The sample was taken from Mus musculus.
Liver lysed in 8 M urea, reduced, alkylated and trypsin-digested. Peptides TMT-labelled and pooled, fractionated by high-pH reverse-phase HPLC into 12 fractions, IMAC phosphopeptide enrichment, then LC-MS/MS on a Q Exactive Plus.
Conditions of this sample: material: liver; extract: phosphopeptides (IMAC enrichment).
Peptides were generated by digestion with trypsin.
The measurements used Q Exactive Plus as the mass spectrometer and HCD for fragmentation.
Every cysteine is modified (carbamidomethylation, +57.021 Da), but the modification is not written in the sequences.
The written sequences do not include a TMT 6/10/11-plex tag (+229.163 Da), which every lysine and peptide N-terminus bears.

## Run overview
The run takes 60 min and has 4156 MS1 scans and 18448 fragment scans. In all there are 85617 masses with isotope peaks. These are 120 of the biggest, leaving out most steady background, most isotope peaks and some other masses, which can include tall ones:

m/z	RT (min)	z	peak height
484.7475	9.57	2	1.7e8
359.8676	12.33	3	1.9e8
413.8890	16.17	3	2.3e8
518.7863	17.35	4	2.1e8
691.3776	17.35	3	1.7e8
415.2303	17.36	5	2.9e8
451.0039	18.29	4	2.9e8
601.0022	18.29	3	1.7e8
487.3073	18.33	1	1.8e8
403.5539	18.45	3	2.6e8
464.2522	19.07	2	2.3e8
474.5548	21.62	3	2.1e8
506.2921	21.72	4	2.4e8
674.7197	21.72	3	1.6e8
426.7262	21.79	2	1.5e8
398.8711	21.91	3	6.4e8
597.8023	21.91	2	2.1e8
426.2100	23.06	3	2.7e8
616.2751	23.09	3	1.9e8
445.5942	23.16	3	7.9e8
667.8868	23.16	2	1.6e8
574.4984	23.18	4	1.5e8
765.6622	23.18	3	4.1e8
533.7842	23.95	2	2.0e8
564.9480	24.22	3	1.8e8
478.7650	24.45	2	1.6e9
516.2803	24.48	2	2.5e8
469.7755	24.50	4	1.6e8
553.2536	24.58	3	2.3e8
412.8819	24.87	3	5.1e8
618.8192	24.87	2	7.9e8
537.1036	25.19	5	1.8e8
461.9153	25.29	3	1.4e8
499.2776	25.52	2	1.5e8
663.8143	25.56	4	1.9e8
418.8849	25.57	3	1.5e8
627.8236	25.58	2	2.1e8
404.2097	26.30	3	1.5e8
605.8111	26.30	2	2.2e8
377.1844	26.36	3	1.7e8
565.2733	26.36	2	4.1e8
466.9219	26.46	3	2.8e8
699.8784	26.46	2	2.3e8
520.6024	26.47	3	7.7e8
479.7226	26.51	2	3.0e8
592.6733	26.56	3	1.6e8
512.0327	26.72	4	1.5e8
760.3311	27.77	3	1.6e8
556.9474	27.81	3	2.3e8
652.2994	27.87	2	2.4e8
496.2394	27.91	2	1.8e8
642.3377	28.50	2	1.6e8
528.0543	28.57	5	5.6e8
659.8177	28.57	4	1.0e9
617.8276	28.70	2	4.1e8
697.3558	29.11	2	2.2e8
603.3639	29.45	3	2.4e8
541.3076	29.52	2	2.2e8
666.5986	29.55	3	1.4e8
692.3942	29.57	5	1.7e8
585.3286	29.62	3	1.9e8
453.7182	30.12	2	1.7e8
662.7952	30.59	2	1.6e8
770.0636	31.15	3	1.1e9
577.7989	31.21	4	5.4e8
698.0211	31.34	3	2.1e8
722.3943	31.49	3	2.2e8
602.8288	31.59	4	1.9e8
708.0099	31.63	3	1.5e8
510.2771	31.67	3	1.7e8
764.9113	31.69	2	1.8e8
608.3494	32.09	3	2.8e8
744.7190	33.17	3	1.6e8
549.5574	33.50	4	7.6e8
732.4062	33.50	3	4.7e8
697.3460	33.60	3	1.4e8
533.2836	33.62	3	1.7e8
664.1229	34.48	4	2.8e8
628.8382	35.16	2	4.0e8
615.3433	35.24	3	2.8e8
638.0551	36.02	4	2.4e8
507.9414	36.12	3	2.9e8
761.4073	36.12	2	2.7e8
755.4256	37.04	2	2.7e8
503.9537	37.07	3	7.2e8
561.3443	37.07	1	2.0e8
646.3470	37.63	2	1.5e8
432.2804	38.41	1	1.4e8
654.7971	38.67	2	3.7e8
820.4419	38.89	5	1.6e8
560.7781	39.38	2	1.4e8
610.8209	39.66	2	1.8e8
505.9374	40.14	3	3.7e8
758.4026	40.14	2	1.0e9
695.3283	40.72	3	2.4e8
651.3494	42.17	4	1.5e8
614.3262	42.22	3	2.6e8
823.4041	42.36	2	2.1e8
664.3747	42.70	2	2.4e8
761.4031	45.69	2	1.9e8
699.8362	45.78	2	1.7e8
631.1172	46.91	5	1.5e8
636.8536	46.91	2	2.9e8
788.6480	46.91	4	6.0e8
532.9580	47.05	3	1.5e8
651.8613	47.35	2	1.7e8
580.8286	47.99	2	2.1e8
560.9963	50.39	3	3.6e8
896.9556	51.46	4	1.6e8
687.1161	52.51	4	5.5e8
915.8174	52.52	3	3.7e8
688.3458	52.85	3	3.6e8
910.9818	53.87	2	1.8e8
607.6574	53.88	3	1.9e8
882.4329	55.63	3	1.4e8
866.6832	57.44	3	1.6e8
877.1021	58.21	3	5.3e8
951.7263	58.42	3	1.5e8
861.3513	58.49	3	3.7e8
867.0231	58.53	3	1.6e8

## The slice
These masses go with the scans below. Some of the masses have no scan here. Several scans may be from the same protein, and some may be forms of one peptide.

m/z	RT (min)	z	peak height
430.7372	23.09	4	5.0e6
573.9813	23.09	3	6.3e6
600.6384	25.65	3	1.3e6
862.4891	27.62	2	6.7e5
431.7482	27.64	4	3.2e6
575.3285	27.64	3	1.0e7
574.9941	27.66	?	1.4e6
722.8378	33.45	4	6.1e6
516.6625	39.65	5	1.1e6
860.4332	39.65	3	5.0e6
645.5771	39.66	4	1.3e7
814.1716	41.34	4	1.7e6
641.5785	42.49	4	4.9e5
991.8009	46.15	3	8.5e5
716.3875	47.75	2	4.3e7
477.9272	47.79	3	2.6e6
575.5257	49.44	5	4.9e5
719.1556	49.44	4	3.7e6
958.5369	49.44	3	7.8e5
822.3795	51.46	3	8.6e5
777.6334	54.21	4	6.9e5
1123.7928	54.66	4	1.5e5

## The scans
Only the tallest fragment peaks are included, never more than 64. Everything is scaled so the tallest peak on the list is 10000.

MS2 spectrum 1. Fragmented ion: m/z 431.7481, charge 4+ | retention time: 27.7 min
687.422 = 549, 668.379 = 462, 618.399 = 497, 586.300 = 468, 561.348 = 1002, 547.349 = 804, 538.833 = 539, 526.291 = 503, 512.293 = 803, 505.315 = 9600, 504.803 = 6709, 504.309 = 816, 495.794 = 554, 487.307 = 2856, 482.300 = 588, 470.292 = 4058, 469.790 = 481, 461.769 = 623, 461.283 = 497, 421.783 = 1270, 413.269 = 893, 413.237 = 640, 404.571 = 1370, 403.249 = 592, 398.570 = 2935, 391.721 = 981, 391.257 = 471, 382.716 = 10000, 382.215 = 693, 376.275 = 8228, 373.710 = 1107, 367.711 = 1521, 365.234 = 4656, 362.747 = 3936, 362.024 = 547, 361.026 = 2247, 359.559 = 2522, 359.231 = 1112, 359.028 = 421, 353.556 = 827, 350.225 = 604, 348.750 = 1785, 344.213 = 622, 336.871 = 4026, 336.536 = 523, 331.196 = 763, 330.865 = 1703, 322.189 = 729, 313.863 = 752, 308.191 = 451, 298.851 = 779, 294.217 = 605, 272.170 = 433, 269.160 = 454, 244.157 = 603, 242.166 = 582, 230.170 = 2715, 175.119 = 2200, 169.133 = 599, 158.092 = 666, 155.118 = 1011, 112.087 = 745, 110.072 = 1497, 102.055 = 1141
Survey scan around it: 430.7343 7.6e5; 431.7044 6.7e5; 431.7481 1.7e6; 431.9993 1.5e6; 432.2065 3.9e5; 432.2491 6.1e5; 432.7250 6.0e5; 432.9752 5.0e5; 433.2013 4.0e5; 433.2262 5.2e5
Matched peaks:
102.055	immonium E
110.072	immonium H
230.170	cleaved tag
242.166	b2³⁺
244.157	y2-H2O²⁺
294.217	b1²⁺
313.863	b4³⁺
344.213	y4-H3PO4²⁺
362.747	b2²⁺
376.275	y1
413.269	b3²⁺
461.283	b4-H2O²⁺
470.292	b4²⁺
487.307	y2-H2O
504.803	b5-H3PO4²⁺
505.315	y2
561.348	b6-H3PO4²⁺
618.399	y3
687.422	y4-H3PO4
Matches:
1. KHTNS[Phospho]LEK [0.98]
From: ATP-binding cassette sub-family C member 3 (Abcc3, B2RX12)

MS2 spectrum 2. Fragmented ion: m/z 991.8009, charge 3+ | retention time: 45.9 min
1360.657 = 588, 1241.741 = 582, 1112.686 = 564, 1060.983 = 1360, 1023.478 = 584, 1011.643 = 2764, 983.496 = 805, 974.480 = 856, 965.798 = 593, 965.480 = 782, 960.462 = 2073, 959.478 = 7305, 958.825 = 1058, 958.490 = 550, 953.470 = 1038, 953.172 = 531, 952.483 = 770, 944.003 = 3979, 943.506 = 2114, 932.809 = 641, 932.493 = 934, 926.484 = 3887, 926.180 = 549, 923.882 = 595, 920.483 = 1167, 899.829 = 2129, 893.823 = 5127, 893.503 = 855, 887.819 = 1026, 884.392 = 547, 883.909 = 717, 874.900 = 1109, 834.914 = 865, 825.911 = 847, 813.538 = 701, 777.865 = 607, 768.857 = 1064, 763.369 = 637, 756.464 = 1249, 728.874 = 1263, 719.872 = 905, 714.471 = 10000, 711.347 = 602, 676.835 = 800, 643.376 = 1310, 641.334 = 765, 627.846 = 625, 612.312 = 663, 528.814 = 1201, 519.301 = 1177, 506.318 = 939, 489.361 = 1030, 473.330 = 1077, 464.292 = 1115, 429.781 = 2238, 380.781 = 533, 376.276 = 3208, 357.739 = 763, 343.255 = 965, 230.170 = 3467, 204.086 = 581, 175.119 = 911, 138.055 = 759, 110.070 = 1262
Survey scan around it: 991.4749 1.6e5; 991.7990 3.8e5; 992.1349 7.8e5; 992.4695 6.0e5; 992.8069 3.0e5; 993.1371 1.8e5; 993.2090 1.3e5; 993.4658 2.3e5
Matched peaks:
230.170	cleaved tag
357.739	y4²⁺
376.276	y1
429.781	b3²⁺
464.292	b4-H3PO4²⁺
489.361	y2
506.318	y7²⁺
528.814	b5-H3PO4²⁺
612.312	b6-H3PO4²⁺
676.835	b7-H3PO4²⁺
714.471	y4
777.865	b9-H3PO4²⁺
813.538	y5
1011.643	y7
Matches:
1. KRDS[Phospho]ES[Phospho]ESDET[Phospho]PTVPQLK [0.50]
2. KRDS[Phospho]ES[Phospho]ES[Phospho]DETPTVPQLK [0.45]
From: H/ACA ribonucleoprotein complex subunit DKC1 (Dkc1, Q9ESX5)

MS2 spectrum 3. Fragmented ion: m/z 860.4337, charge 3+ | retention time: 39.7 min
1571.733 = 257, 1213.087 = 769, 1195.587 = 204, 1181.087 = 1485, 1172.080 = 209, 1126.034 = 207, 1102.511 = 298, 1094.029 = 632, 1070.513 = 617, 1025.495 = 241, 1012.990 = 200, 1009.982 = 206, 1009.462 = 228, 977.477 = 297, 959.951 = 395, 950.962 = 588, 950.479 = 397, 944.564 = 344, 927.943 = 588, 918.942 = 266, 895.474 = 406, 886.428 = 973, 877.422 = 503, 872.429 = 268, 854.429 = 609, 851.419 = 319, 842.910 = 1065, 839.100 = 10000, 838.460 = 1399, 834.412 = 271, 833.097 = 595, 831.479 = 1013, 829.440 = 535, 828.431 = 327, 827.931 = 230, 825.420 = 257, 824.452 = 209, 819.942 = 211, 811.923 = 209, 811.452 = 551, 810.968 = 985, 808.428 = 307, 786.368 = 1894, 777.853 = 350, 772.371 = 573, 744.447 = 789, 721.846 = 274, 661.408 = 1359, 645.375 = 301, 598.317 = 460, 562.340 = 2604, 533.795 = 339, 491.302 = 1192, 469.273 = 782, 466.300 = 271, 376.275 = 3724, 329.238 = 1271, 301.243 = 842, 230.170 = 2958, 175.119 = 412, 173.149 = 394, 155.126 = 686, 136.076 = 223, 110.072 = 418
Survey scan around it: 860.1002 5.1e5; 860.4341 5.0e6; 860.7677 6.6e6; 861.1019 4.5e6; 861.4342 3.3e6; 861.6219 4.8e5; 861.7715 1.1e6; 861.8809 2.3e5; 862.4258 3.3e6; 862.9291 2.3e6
Matched peaks:
110.072	immonium H
230.170	cleaved tag
301.243	a1
329.238	b1
376.275	y1
466.300	b2
469.273	b6²⁺
491.302	y2
533.795	b7²⁺
562.340	y3
598.317	b8²⁺
661.408	y4
721.846	b10²⁺
744.447	y5-CH4SO
777.853	b11-NH3²⁺
786.368	b11²⁺
831.479	y6-CH4SO
839.100	p-CH4SO³⁺
842.910	b12²⁺
854.429	p-H2O³⁺
877.422	b13-H2O²⁺
886.428	b13²⁺
895.474	y6
944.564	y7-CH4SO
959.951	b14²⁺
1094.029	y17-CH4SO²⁺
1102.511	b17²⁺
1126.034	y17²⁺
1571.733	b11
Matches:
1. VHTVRDEECSELSM[Oxidation]VADK [0.99]
From: Major urinary protein 17 (Mup17, B5X0G2)

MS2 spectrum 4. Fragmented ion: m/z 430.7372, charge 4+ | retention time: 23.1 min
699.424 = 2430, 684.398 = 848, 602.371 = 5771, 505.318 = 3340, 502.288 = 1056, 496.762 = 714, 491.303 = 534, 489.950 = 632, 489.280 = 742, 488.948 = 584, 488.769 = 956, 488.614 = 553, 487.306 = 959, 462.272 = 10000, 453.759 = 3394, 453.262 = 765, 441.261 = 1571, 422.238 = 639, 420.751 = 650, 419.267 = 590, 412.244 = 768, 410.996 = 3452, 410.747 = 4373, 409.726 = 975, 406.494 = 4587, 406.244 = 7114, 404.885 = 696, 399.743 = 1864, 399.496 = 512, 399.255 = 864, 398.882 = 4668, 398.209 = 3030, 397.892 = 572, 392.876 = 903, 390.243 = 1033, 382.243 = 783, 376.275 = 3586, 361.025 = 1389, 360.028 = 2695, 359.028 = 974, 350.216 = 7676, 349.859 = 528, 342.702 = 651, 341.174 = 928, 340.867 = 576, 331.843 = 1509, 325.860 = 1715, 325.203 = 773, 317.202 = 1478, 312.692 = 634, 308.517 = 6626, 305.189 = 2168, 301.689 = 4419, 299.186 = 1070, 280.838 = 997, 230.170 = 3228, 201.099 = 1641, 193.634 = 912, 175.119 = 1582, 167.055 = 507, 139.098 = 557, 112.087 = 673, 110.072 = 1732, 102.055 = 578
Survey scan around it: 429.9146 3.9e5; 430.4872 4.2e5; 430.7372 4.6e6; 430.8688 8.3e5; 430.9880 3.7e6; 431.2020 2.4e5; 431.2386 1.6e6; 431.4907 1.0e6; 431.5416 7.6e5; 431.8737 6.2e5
Matched peaks:
102.055	immonium E
112.087	immonium R-NH3
230.170	cleaved tag
280.838	b6³⁺
301.689	y3²⁺
317.202	b1
341.174	b7³⁺
342.702	b5²⁺
350.216	y4²⁺
376.275	y1
406.244	p-H3PO4⁴⁺
406.494	p-H3PO4⁴⁺ 13C
412.244	b6-NH3²⁺
420.751	b6²⁺
453.262	b3-H2O
462.272	b7-H3PO4²⁺
487.306	y2-H2O
505.318	y2
602.371	y3
684.398	b5
699.424	y4
Matches:
1. SPGGRRT[Phospho]PPEK [0.98]
From: Torsin-1A-interacting protein 1 (Tor1aip1, Q921T2)

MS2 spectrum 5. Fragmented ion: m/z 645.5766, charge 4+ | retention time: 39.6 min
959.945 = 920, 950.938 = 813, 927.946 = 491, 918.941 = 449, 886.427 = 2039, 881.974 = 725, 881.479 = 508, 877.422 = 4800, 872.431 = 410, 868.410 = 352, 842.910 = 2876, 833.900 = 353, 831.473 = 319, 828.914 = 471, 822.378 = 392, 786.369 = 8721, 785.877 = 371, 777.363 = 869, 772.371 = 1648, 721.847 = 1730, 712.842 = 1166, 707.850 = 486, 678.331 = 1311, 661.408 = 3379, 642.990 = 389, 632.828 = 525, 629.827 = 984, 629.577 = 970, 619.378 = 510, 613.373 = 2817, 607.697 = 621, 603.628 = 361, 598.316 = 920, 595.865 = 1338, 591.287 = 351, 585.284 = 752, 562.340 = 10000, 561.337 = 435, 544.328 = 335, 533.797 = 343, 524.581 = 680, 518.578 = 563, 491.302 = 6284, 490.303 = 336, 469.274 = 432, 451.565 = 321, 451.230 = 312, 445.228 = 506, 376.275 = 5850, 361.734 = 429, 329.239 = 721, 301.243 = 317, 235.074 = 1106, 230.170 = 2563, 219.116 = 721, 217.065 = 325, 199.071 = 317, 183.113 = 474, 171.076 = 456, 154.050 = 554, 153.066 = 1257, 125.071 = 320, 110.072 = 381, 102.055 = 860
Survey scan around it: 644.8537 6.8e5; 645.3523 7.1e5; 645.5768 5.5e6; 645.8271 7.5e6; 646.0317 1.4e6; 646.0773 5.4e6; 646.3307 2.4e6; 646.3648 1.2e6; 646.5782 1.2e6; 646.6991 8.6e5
Same neutral mass as scan 3, in a different charge state and at about the same time. The peaks in common include scan 3's b11²⁺, b12²⁺, b13²⁺, b14²⁺, y1, y2, y3 and y4.
Matched peaks:
102.055	immonium E
110.072	immonium H
217.065	internal SM[Oxidation]-H2O
230.170	cleaved tag
235.074	internal SM[Oxidation]
301.243	a1
329.239	b1
376.275	y1
469.274	b6²⁺
491.302	y2
524.581	b11³⁺
533.797	b7²⁺
544.328	y3-H2O
562.340	y3
591.287	b13³⁺
598.316	b8²⁺
629.577	p-CH4SO⁴⁺
629.827	p-CH4SO⁴⁺ 13C
661.408	y4
678.331	b9²⁺
712.842	b10-H2O²⁺
721.847	b10²⁺
777.363	b11-H2O²⁺
786.369	b11²⁺
831.473	y6-CH4SO
833.900	b12-H2O²⁺
842.910	b12²⁺
877.422	b13-H2O²⁺
886.427	b13²⁺
950.938	b14-H2O²⁺
959.945	b14²⁺
Matches:
1. VHTVRDEECSELSM[Oxidation]VADK [0.99]
From: Major urinary protein 17 (Mup17, B5X0G2)

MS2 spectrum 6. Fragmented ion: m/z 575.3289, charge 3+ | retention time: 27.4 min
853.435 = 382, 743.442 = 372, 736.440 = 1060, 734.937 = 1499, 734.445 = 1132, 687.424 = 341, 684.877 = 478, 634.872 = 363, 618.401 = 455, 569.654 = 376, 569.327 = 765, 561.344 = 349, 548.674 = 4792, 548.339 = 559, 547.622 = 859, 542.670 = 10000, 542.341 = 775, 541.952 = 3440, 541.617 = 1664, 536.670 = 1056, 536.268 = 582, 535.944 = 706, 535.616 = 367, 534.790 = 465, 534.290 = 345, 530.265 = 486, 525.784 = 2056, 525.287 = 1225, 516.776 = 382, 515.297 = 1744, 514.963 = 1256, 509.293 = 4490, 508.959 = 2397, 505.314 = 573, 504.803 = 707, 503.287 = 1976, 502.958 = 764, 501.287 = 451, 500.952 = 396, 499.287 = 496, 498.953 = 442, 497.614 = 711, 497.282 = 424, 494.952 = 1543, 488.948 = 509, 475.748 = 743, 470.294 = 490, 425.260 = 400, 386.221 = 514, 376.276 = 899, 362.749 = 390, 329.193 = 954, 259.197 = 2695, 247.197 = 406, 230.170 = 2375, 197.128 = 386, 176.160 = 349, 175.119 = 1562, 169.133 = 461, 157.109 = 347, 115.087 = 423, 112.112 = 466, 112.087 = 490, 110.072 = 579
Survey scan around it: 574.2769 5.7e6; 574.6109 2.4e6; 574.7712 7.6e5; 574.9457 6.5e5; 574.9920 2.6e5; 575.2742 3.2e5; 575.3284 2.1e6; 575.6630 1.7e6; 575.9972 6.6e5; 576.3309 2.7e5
The same neutral mass as scan 1, at another charge and at about the same time. Recurring here: scan 1's b2²⁺, b4²⁺, y1, y2 and y3.
Matched peaks:
110.072	immonium H
230.170	cleaved tag
362.749	b2²⁺
376.276	y1
470.294	b4²⁺
504.803	b5-H3PO4²⁺
505.314	y2
542.670	p-H3PO4³⁺
561.344	b6-H3PO4²⁺
569.327	p-H2O³⁺
569.654	p-NH3³⁺
618.401	y3
687.424	y4-H3PO4
Matches:
1. KHTNS[Phospho]LEK [0.95]
From: ATP-binding cassette sub-family C member 3 (Abcc3, B2RX12)

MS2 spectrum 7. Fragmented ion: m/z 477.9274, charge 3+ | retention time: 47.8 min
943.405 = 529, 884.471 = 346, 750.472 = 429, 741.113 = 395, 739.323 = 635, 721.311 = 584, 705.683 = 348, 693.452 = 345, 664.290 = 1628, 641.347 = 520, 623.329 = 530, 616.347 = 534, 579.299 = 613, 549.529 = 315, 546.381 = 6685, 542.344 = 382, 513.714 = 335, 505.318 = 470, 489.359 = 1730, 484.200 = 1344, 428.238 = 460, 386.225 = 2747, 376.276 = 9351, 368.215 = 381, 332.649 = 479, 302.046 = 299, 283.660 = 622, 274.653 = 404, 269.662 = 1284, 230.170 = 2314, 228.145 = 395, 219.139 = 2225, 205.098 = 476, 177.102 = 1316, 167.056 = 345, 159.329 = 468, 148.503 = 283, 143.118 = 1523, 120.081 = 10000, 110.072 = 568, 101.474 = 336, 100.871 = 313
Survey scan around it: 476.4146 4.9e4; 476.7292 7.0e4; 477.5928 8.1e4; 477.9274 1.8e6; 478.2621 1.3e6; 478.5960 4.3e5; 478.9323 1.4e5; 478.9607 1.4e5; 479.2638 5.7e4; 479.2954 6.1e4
Matched peaks:
120.081	immonium F
177.102	internal GF-CO
205.098	internal GF
230.170	cleaved tag
376.276	y1
386.225	b2-H3PO4
484.200	b2
489.359	y2
546.381	y3
641.347	b5-H3PO4
664.290	b4-H2O
693.452	y4
721.311	b5-H2O
739.323	b5
750.472	y5
943.405	b7
Matches:
1. SS[Phospho]PTGFGIK [0.75]
2. S[Phospho]SPTGFGIK [0.20]
From: Zinc finger CCCH-type antiviral protein 1 (Zc3hav1, Q3UPF5)

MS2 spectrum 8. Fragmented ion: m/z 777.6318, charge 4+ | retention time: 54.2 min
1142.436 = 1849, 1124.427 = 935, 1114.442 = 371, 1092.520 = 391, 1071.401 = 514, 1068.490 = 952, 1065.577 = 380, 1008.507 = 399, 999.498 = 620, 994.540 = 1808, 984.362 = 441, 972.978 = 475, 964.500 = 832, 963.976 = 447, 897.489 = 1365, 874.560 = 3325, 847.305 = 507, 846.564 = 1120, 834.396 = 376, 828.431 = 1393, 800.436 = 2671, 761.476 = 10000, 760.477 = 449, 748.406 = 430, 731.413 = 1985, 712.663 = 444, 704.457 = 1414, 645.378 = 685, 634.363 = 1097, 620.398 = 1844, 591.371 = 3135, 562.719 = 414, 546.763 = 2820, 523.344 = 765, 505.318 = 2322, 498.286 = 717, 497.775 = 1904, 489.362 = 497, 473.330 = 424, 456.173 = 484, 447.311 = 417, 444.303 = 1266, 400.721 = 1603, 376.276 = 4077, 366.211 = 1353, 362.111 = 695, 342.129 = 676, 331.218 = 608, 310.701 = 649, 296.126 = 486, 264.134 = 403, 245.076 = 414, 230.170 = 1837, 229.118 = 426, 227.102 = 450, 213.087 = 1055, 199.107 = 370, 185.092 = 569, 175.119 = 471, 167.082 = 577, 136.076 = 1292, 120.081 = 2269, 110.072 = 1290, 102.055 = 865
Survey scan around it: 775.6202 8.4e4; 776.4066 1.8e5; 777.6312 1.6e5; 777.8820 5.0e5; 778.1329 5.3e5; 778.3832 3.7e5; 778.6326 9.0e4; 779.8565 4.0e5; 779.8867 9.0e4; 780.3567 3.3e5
Matched peaks:
102.055	immonium E
110.072	immonium H
120.081	immonium F
185.092	internal PD-CO
199.107	internal PE-CO
213.087	internal PD
227.102	internal PE
230.170	cleaved tag
245.076	internal DE
331.218	b1
342.129	internal PDE
362.111	internal PPS[Phospho]
366.211	y4²⁺
376.276	y1
400.721	y5-H3PO4²⁺
444.303	b2
456.173	internal PDEN
497.775	y7-H3PO4²⁺
505.318	y2
546.763	y7²⁺
591.371	b3
634.363	y3
704.457	b4
731.413	y4
761.476	b5
800.436	y5-H3PO4
846.564	a6
874.560	b6
897.489	y6-H3PO4
963.976	b15-H2O²⁺
972.978	b15²⁺
994.540	y7-H3PO4
999.498	b16-H2O²⁺
1008.507	b16²⁺
1065.577	y8-H3PO4
1068.490	y17-H3PO4²⁺
1092.520	y7
Matches:
1. TLFLGIPDENFEDHSAPPS[Phospho]PEEK [0.99]
From: Mitogen-activated protein kinase kinase kinase 5 (Map3k5, O35099)

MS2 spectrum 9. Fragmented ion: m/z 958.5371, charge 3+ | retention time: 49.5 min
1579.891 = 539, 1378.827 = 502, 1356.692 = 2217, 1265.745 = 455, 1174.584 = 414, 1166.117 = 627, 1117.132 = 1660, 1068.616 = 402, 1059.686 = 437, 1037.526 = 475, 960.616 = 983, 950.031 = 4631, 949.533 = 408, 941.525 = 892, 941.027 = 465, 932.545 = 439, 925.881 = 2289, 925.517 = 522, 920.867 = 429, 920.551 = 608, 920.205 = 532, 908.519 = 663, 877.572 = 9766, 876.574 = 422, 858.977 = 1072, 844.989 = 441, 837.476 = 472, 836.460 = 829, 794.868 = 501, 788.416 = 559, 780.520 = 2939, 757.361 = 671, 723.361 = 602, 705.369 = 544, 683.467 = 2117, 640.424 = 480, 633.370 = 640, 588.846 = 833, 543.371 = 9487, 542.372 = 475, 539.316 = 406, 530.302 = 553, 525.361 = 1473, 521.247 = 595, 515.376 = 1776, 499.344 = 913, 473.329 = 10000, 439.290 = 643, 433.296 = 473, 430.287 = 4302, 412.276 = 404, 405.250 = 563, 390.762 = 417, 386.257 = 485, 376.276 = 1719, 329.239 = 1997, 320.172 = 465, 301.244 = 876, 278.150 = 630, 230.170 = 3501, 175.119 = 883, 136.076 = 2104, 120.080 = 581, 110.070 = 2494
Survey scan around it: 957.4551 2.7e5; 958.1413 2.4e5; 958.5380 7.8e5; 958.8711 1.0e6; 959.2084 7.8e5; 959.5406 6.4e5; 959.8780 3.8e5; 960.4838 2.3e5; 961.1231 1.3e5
Matched peaks:
110.070	immonium H
230.170	cleaved tag
301.244	a1
329.239	b1
376.276	y1
390.762	y5²⁺
405.250	internal IPPP
412.276	b2-H2O
430.287	b2
439.290	y6²⁺
473.329	y2
515.376	a3
525.361	b3-H2O
543.371	b3
640.424	b4
683.467	y4
780.520	y5
858.977	b15²⁺
877.572	y6
908.519	b16²⁺
925.881	p-H3PO4³⁺
950.031	b17-H3PO4²⁺
960.616	y7-H3PO4
1059.686	y8-H3PO4
1068.616	y19-H3PO4²⁺
1117.132	y20-H3PO4²⁺
1166.117	y20²⁺
1378.827	b12
1579.891	b14
Matches:
1. VTIPPPSSSVAISNHVT[Phospho]PPPIPK [0.99]
From: Adaptin ear-binding coat-associated protein 1 (Necap1, Q9CR95)

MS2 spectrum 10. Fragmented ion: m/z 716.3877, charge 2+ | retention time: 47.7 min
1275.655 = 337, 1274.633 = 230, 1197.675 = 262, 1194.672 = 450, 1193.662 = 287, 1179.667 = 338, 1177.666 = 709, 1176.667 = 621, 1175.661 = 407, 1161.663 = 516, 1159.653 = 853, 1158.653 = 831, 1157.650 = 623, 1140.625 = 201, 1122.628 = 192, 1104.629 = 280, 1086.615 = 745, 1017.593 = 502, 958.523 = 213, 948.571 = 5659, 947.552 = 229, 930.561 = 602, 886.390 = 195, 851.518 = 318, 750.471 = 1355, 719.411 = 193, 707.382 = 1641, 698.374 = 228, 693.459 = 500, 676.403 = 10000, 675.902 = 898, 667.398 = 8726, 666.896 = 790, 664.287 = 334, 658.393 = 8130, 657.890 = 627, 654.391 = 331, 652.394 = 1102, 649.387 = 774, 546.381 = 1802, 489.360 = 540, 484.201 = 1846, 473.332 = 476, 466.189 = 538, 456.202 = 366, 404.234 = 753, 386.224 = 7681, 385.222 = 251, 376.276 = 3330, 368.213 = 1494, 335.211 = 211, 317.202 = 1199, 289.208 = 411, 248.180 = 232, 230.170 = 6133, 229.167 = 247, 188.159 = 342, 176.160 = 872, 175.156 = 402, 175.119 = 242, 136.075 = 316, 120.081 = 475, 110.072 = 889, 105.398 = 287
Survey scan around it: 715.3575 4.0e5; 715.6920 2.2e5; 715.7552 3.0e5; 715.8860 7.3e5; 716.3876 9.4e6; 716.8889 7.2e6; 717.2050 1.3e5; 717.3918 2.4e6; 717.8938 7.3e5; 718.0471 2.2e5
Matched peaks:
120.081	immonium F
230.170	cleaved tag
289.208	a1
317.202	b1
376.276	y1
386.224	b2-H3PO4
456.202	a2
466.189	b2-H2O
484.201	b2
489.360	y2
546.381	y3
664.287	b4-H2O
667.398	p-H3PO4²⁺
707.382	p-H2O²⁺
750.471	y5
851.518	y6
886.390	b6
930.561	y7-H2O
948.571	y7
958.523	b8-H3PO4
1017.593	y8-H3PO4
Matches:
1. SS[Phospho]PTGFGIK [0.99]
From: Zinc finger CCCH-type antiviral protein 1 (Zc3hav1, Q3UPF5)

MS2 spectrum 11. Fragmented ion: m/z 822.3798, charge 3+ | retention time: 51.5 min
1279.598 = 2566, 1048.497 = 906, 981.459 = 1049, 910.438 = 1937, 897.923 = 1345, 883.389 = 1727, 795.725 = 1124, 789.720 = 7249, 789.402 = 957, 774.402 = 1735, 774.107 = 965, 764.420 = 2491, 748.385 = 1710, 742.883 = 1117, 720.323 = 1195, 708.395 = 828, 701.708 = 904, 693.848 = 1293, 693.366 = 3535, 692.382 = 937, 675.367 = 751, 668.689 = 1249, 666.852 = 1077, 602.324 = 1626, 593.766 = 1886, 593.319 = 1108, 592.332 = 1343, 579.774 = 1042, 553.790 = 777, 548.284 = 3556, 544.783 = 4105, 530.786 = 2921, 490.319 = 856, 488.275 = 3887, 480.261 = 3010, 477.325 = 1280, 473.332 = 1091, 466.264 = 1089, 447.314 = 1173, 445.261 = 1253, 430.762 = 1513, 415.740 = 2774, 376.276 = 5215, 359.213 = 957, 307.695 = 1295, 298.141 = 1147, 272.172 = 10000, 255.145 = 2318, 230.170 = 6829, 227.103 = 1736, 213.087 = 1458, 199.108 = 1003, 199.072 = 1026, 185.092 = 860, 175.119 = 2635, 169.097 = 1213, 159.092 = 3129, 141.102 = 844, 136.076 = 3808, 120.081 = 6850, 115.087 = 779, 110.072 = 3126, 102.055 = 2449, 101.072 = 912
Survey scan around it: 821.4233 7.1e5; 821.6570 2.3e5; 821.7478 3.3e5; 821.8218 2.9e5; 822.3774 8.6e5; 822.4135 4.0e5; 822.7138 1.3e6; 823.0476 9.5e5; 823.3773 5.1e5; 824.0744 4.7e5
Matched peaks:
102.055	immonium E
120.081	immonium F
136.076	immonium Y
141.102	internal PA-CO
169.097	internal PA
175.119	y1
199.108	internal EP-CO
227.103	internal EP
230.170	cleaved tag
255.145	y2-NH3
272.172	y2
298.141	internal EPA
307.695	b3²⁺
359.213	b1
415.740	b5-H3PO4²⁺
480.261	b6-H3PO4²⁺
544.783	b7-H3PO4²⁺
548.284	y4
593.766	b7²⁺
742.883	b11-H3PO4²⁺
789.720	p-H3PO4³⁺
883.389	y7
910.438	b5-H2O
1048.497	b16-H3PO4²⁺
1279.598	y11
Matches:
1. EVRFS[Phospho]EEPAEVYGDFEPR [0.99]
From: Torsin-1A-interacting protein 1 (Tor1aip1, Q921T2)

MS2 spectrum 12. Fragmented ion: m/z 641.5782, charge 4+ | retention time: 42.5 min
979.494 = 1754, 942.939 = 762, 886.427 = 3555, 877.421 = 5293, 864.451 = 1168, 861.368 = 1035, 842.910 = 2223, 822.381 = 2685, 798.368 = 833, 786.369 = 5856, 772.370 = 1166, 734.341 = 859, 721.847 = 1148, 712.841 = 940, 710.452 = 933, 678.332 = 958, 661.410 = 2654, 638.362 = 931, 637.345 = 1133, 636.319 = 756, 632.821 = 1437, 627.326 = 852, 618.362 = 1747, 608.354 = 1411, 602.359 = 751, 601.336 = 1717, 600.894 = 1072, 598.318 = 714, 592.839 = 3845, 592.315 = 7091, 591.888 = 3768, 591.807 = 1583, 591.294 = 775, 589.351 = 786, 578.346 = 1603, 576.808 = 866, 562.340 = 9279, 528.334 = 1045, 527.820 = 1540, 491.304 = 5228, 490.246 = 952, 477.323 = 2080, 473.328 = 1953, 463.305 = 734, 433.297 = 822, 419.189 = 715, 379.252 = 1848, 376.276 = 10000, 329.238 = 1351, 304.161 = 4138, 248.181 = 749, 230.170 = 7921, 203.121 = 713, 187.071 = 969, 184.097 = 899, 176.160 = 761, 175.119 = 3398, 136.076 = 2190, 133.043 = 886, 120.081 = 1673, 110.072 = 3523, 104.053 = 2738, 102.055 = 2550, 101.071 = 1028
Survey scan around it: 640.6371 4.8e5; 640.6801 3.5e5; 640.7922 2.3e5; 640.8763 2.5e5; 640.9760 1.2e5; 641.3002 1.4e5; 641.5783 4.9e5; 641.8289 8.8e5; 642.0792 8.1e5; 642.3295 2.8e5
Relative to scan 5, the neutral mass is about 15.99 Da lighter. Shared peaks include scan 5's b11²⁺, b12²⁺, b13²⁺, b13³⁺, y1, y2, y3 and y4.
Matched peaks:
102.055	immonium E
104.053	immonium M
110.072	immonium H
133.043	immonium C(cam)
187.071	internal AD
230.170	cleaved tag
329.238	b1
376.276	y1
491.304	y2
562.340	y3
591.294	b13³⁺
598.318	b8²⁺
661.410	y4
678.332	b9²⁺
712.841	b10-H2O²⁺
721.847	b10²⁺
786.369	b11²⁺
842.910	b12²⁺
877.421	b13-H2O²⁺
886.427	b13²⁺
942.939	b14-H2O²⁺
Matches:
1. VHTVRDEECSELSMVADK [0.99]
From: Major urinary protein 17 (Mup17, B5X0G2)

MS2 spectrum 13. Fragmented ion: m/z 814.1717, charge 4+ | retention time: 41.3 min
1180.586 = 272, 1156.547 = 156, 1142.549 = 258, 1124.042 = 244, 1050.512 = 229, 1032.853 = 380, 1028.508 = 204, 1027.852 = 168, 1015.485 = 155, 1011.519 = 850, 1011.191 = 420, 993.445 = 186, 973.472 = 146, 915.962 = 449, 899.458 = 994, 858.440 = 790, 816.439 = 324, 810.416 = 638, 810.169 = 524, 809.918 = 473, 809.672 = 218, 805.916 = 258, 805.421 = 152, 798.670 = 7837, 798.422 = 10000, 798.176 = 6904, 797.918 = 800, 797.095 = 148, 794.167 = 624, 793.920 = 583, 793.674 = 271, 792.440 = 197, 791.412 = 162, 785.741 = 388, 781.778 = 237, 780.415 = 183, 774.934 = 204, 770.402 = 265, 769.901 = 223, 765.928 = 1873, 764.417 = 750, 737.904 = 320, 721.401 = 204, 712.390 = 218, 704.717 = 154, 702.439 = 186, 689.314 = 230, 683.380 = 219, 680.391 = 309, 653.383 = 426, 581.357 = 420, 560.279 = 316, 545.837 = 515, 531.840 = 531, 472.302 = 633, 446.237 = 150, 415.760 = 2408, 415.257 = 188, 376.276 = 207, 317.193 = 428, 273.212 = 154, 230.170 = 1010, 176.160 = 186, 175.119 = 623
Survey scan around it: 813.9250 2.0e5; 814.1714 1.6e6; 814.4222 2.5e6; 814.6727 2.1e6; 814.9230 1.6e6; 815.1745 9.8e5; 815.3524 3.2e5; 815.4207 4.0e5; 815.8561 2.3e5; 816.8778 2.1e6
Matched peaks:
175.119	y1
230.170	cleaved tag
317.193	y3
415.760	b3²⁺
446.237	y4
472.302	b4²⁺
545.837	b5²⁺
560.279	y5
581.357	b6²⁺
689.314	y6
704.717	b12³⁺
712.390	b8²⁺
769.901	b9²⁺
770.402	b9²⁺ 13C
785.741	b14³⁺
798.176	p-CH4SO⁴⁺
798.422	p-CH4SO⁴⁺ 13C
798.670	p-CH4SO⁴⁺ 13C2
809.672	p-H2O⁴⁺
809.918	p-NH3⁴⁺
810.169	p-NH3⁴⁺ 13C
810.416	p-NH3⁴⁺ 13C2
858.440	y13²⁺
899.458	y8
915.962	y14²⁺
973.472	y15²⁺
1028.508	y9
1142.549	y10
Matches:
1. QKDIFAM[Oxidation]DDKSENEPIENEAAR [0.99]
From: Succinate--CoA ligase [GDP-forming] subunit beta, mitochondrial (Suclg2, Q9Z2I8)

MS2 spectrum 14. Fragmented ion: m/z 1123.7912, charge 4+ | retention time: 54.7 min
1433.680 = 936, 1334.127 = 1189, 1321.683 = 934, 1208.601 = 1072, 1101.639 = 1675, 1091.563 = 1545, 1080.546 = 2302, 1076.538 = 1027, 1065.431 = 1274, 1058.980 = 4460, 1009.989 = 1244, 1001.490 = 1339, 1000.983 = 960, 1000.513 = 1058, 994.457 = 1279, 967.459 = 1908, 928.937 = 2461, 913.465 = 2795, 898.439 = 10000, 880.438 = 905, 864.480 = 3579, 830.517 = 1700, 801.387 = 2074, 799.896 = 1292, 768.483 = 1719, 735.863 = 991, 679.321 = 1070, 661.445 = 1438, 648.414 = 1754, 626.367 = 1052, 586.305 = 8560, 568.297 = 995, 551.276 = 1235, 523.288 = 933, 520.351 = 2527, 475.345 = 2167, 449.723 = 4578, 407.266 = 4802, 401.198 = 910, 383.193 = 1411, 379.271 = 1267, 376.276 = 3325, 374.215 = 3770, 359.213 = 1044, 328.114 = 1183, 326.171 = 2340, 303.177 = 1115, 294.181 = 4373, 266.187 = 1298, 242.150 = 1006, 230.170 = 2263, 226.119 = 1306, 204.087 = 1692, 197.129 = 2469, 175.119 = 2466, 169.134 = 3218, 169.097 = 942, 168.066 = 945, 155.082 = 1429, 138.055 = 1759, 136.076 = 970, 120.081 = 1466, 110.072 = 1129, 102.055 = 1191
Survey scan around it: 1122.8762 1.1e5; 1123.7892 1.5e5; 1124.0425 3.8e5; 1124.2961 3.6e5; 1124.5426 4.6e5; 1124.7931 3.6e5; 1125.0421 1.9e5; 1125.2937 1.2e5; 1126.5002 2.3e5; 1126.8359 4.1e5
Matched peaks:
102.055	immonium E
110.072	immonium H
155.082	internal GP
169.097	internal PA
169.134	internal PV-CO
175.119	y1
197.129	internal PV
226.119	internal GPA
230.170	cleaved tag
242.150	internal IQ
294.181	internal PPV
303.177	y3
326.171	internal EPV
359.213	b1
374.215	y4
383.193	internal PVEG
401.198	y8²⁺
407.266	internal PPVL
449.723	y9²⁺
520.351	internal PPVLI
586.305	b4-H3PO4
679.321	b10²⁺
735.863	b11²⁺
799.896	b12²⁺
801.387	y8
864.480	y17-H3PO4²⁺
898.439	y9
913.465	y17²⁺
928.937	b14²⁺
967.459	y10-H3PO4
994.457	b15²⁺
1009.989	b16-H3PO4²⁺
1058.980	b16²⁺
1065.431	y10
1080.546	y11-H3PO4
1208.601	y12-H3PO4
1321.683	y13-H3PO4
1334.127	b22²⁺
Matches:
1. EASS[Phospho]PPTHIQLQEEMEPVEGPAPPVLIQLS[Phospho]PPNTDAGAR [0.65]
2. EAS[Phospho]SPPTHIQLQEEMEPVEGPAPPVLIQLS[Phospho]PPNTDAGAR [0.25]
From: Apoptotic chromatin condensation inducer in the nucleus (Acin1, Q9JIX8)

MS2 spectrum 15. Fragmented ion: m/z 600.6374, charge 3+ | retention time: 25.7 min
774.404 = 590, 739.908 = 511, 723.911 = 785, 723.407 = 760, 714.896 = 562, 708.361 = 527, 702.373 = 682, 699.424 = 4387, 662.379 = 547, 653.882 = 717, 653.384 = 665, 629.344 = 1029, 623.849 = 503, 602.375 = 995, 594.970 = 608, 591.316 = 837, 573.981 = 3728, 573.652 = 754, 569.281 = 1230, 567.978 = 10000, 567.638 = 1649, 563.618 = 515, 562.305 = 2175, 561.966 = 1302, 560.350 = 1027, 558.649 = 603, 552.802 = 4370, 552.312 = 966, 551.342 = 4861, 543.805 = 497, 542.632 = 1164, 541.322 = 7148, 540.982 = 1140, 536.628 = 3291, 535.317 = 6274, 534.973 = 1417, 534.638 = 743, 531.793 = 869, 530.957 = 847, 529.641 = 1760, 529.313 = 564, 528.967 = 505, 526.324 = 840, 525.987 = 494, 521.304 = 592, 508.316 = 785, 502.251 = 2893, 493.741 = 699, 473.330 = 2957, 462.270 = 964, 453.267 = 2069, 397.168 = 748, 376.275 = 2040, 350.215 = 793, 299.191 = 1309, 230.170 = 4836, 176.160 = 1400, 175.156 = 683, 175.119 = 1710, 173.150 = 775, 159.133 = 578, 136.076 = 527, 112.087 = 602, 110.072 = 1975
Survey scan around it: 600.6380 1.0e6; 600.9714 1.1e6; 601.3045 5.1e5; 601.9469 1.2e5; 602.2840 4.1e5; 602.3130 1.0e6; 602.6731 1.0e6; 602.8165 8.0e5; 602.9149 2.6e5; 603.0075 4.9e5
Compared with scan 4, the neutral mass is about 79.97 Da heavier. The peaks in common include that scan's y1, y3, y4 and y4²⁺. Shifted by that mass: that scan's b1 to 397.168.
Matched peaks:
112.087	immonium R-NH3
230.170	cleaved tag
350.215	y4²⁺
376.275	y1
397.168	b1
453.267	b3-H3PO4
502.251	b7-H3PO4²⁺
567.978	p-H3PO4³⁺
602.375	y3
653.384	y10-H3PO4²⁺
653.882	y10-H3PO4²⁺ 13C
699.424	y4
702.373	y10²⁺
Matches:
1. S[Phospho]PGGRRT[Phospho]PPEK [0.99]
From: Torsin-1A-interacting protein 1 (Tor1aip1, Q921T2)

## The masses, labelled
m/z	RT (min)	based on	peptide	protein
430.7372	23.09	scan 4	SPGGRRT[Phospho]PPEK	Tor1aip1
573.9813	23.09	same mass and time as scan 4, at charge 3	SPGGRRT[Phospho]PPEK	Tor1aip1
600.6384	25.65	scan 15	S[Phospho]PGGRRT[Phospho]PPEK	Tor1aip1
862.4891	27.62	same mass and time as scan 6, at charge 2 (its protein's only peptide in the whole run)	KHTNS[Phospho]LEK	Abcc3 (rests on one peptide)
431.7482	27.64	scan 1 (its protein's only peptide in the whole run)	KHTNS[Phospho]LEK	Abcc3 (rests on one peptide)
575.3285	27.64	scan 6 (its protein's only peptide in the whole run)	KHTNS[Phospho]LEK	Abcc3 (rests on one peptide)
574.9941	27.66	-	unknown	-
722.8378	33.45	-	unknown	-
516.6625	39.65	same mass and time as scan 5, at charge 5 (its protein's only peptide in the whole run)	VHTVRDEECSELSM[Oxidation]VADK	Mup17 (rests on one peptide)
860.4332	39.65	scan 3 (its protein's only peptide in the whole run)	VHTVRDEECSELSM[Oxidation]VADK	Mup17 (rests on one peptide)
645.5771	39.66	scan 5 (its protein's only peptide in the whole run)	VHTVRDEECSELSM[Oxidation]VADK	Mup17 (rests on one peptide)
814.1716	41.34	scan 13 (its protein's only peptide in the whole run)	QKDIFAM[Oxidation]DDKSENEPIENEAAR	Suclg2 (rests on one peptide)
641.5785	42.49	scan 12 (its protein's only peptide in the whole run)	VHTVRDEECSELSMVADK	Mup17 (rests on one peptide)
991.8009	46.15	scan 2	KRDS[Phospho]ES[Phospho]ESDET[Phospho]PTVPQLK (site uncertain)	Dkc1
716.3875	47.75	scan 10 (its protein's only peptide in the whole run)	SS[Phospho]PTGFGIK	Zc3hav1 (rests on one peptide)
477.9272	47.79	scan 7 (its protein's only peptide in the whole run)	SS[Phospho]PTGFGIK (site uncertain)	Zc3hav1 (rests on one peptide)
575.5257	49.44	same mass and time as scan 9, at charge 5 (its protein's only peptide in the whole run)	VTIPPPSSSVAISNHVT[Phospho]PPPIPK	Necap1 (rests on one peptide)
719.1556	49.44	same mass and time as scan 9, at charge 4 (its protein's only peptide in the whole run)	VTIPPPSSSVAISNHVT[Phospho]PPPIPK	Necap1 (rests on one peptide)
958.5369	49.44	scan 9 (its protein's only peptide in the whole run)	VTIPPPSSSVAISNHVT[Phospho]PPPIPK	Necap1 (rests on one peptide)
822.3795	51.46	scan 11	EVRFS[Phospho]EEPAEVYGDFEPR	Tor1aip1
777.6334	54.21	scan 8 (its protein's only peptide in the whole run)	TLFLGIPDENFEDHSAPPS[Phospho]PEEK	Map3k5 (rests on one peptide)
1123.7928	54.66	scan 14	EASS[Phospho]PPTHIQLQEEMEPVEGPAPPVLIQLS[Phospho]PPNTDAGAR (site uncertain)	Acin1

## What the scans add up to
- Scans 4, 11 and 15: 2 peptides of Torsin-1A-interacting protein 1 (Tor1aip1, Q921T2). These scans cover residues 56-73 and 79-89 of its 595 residues.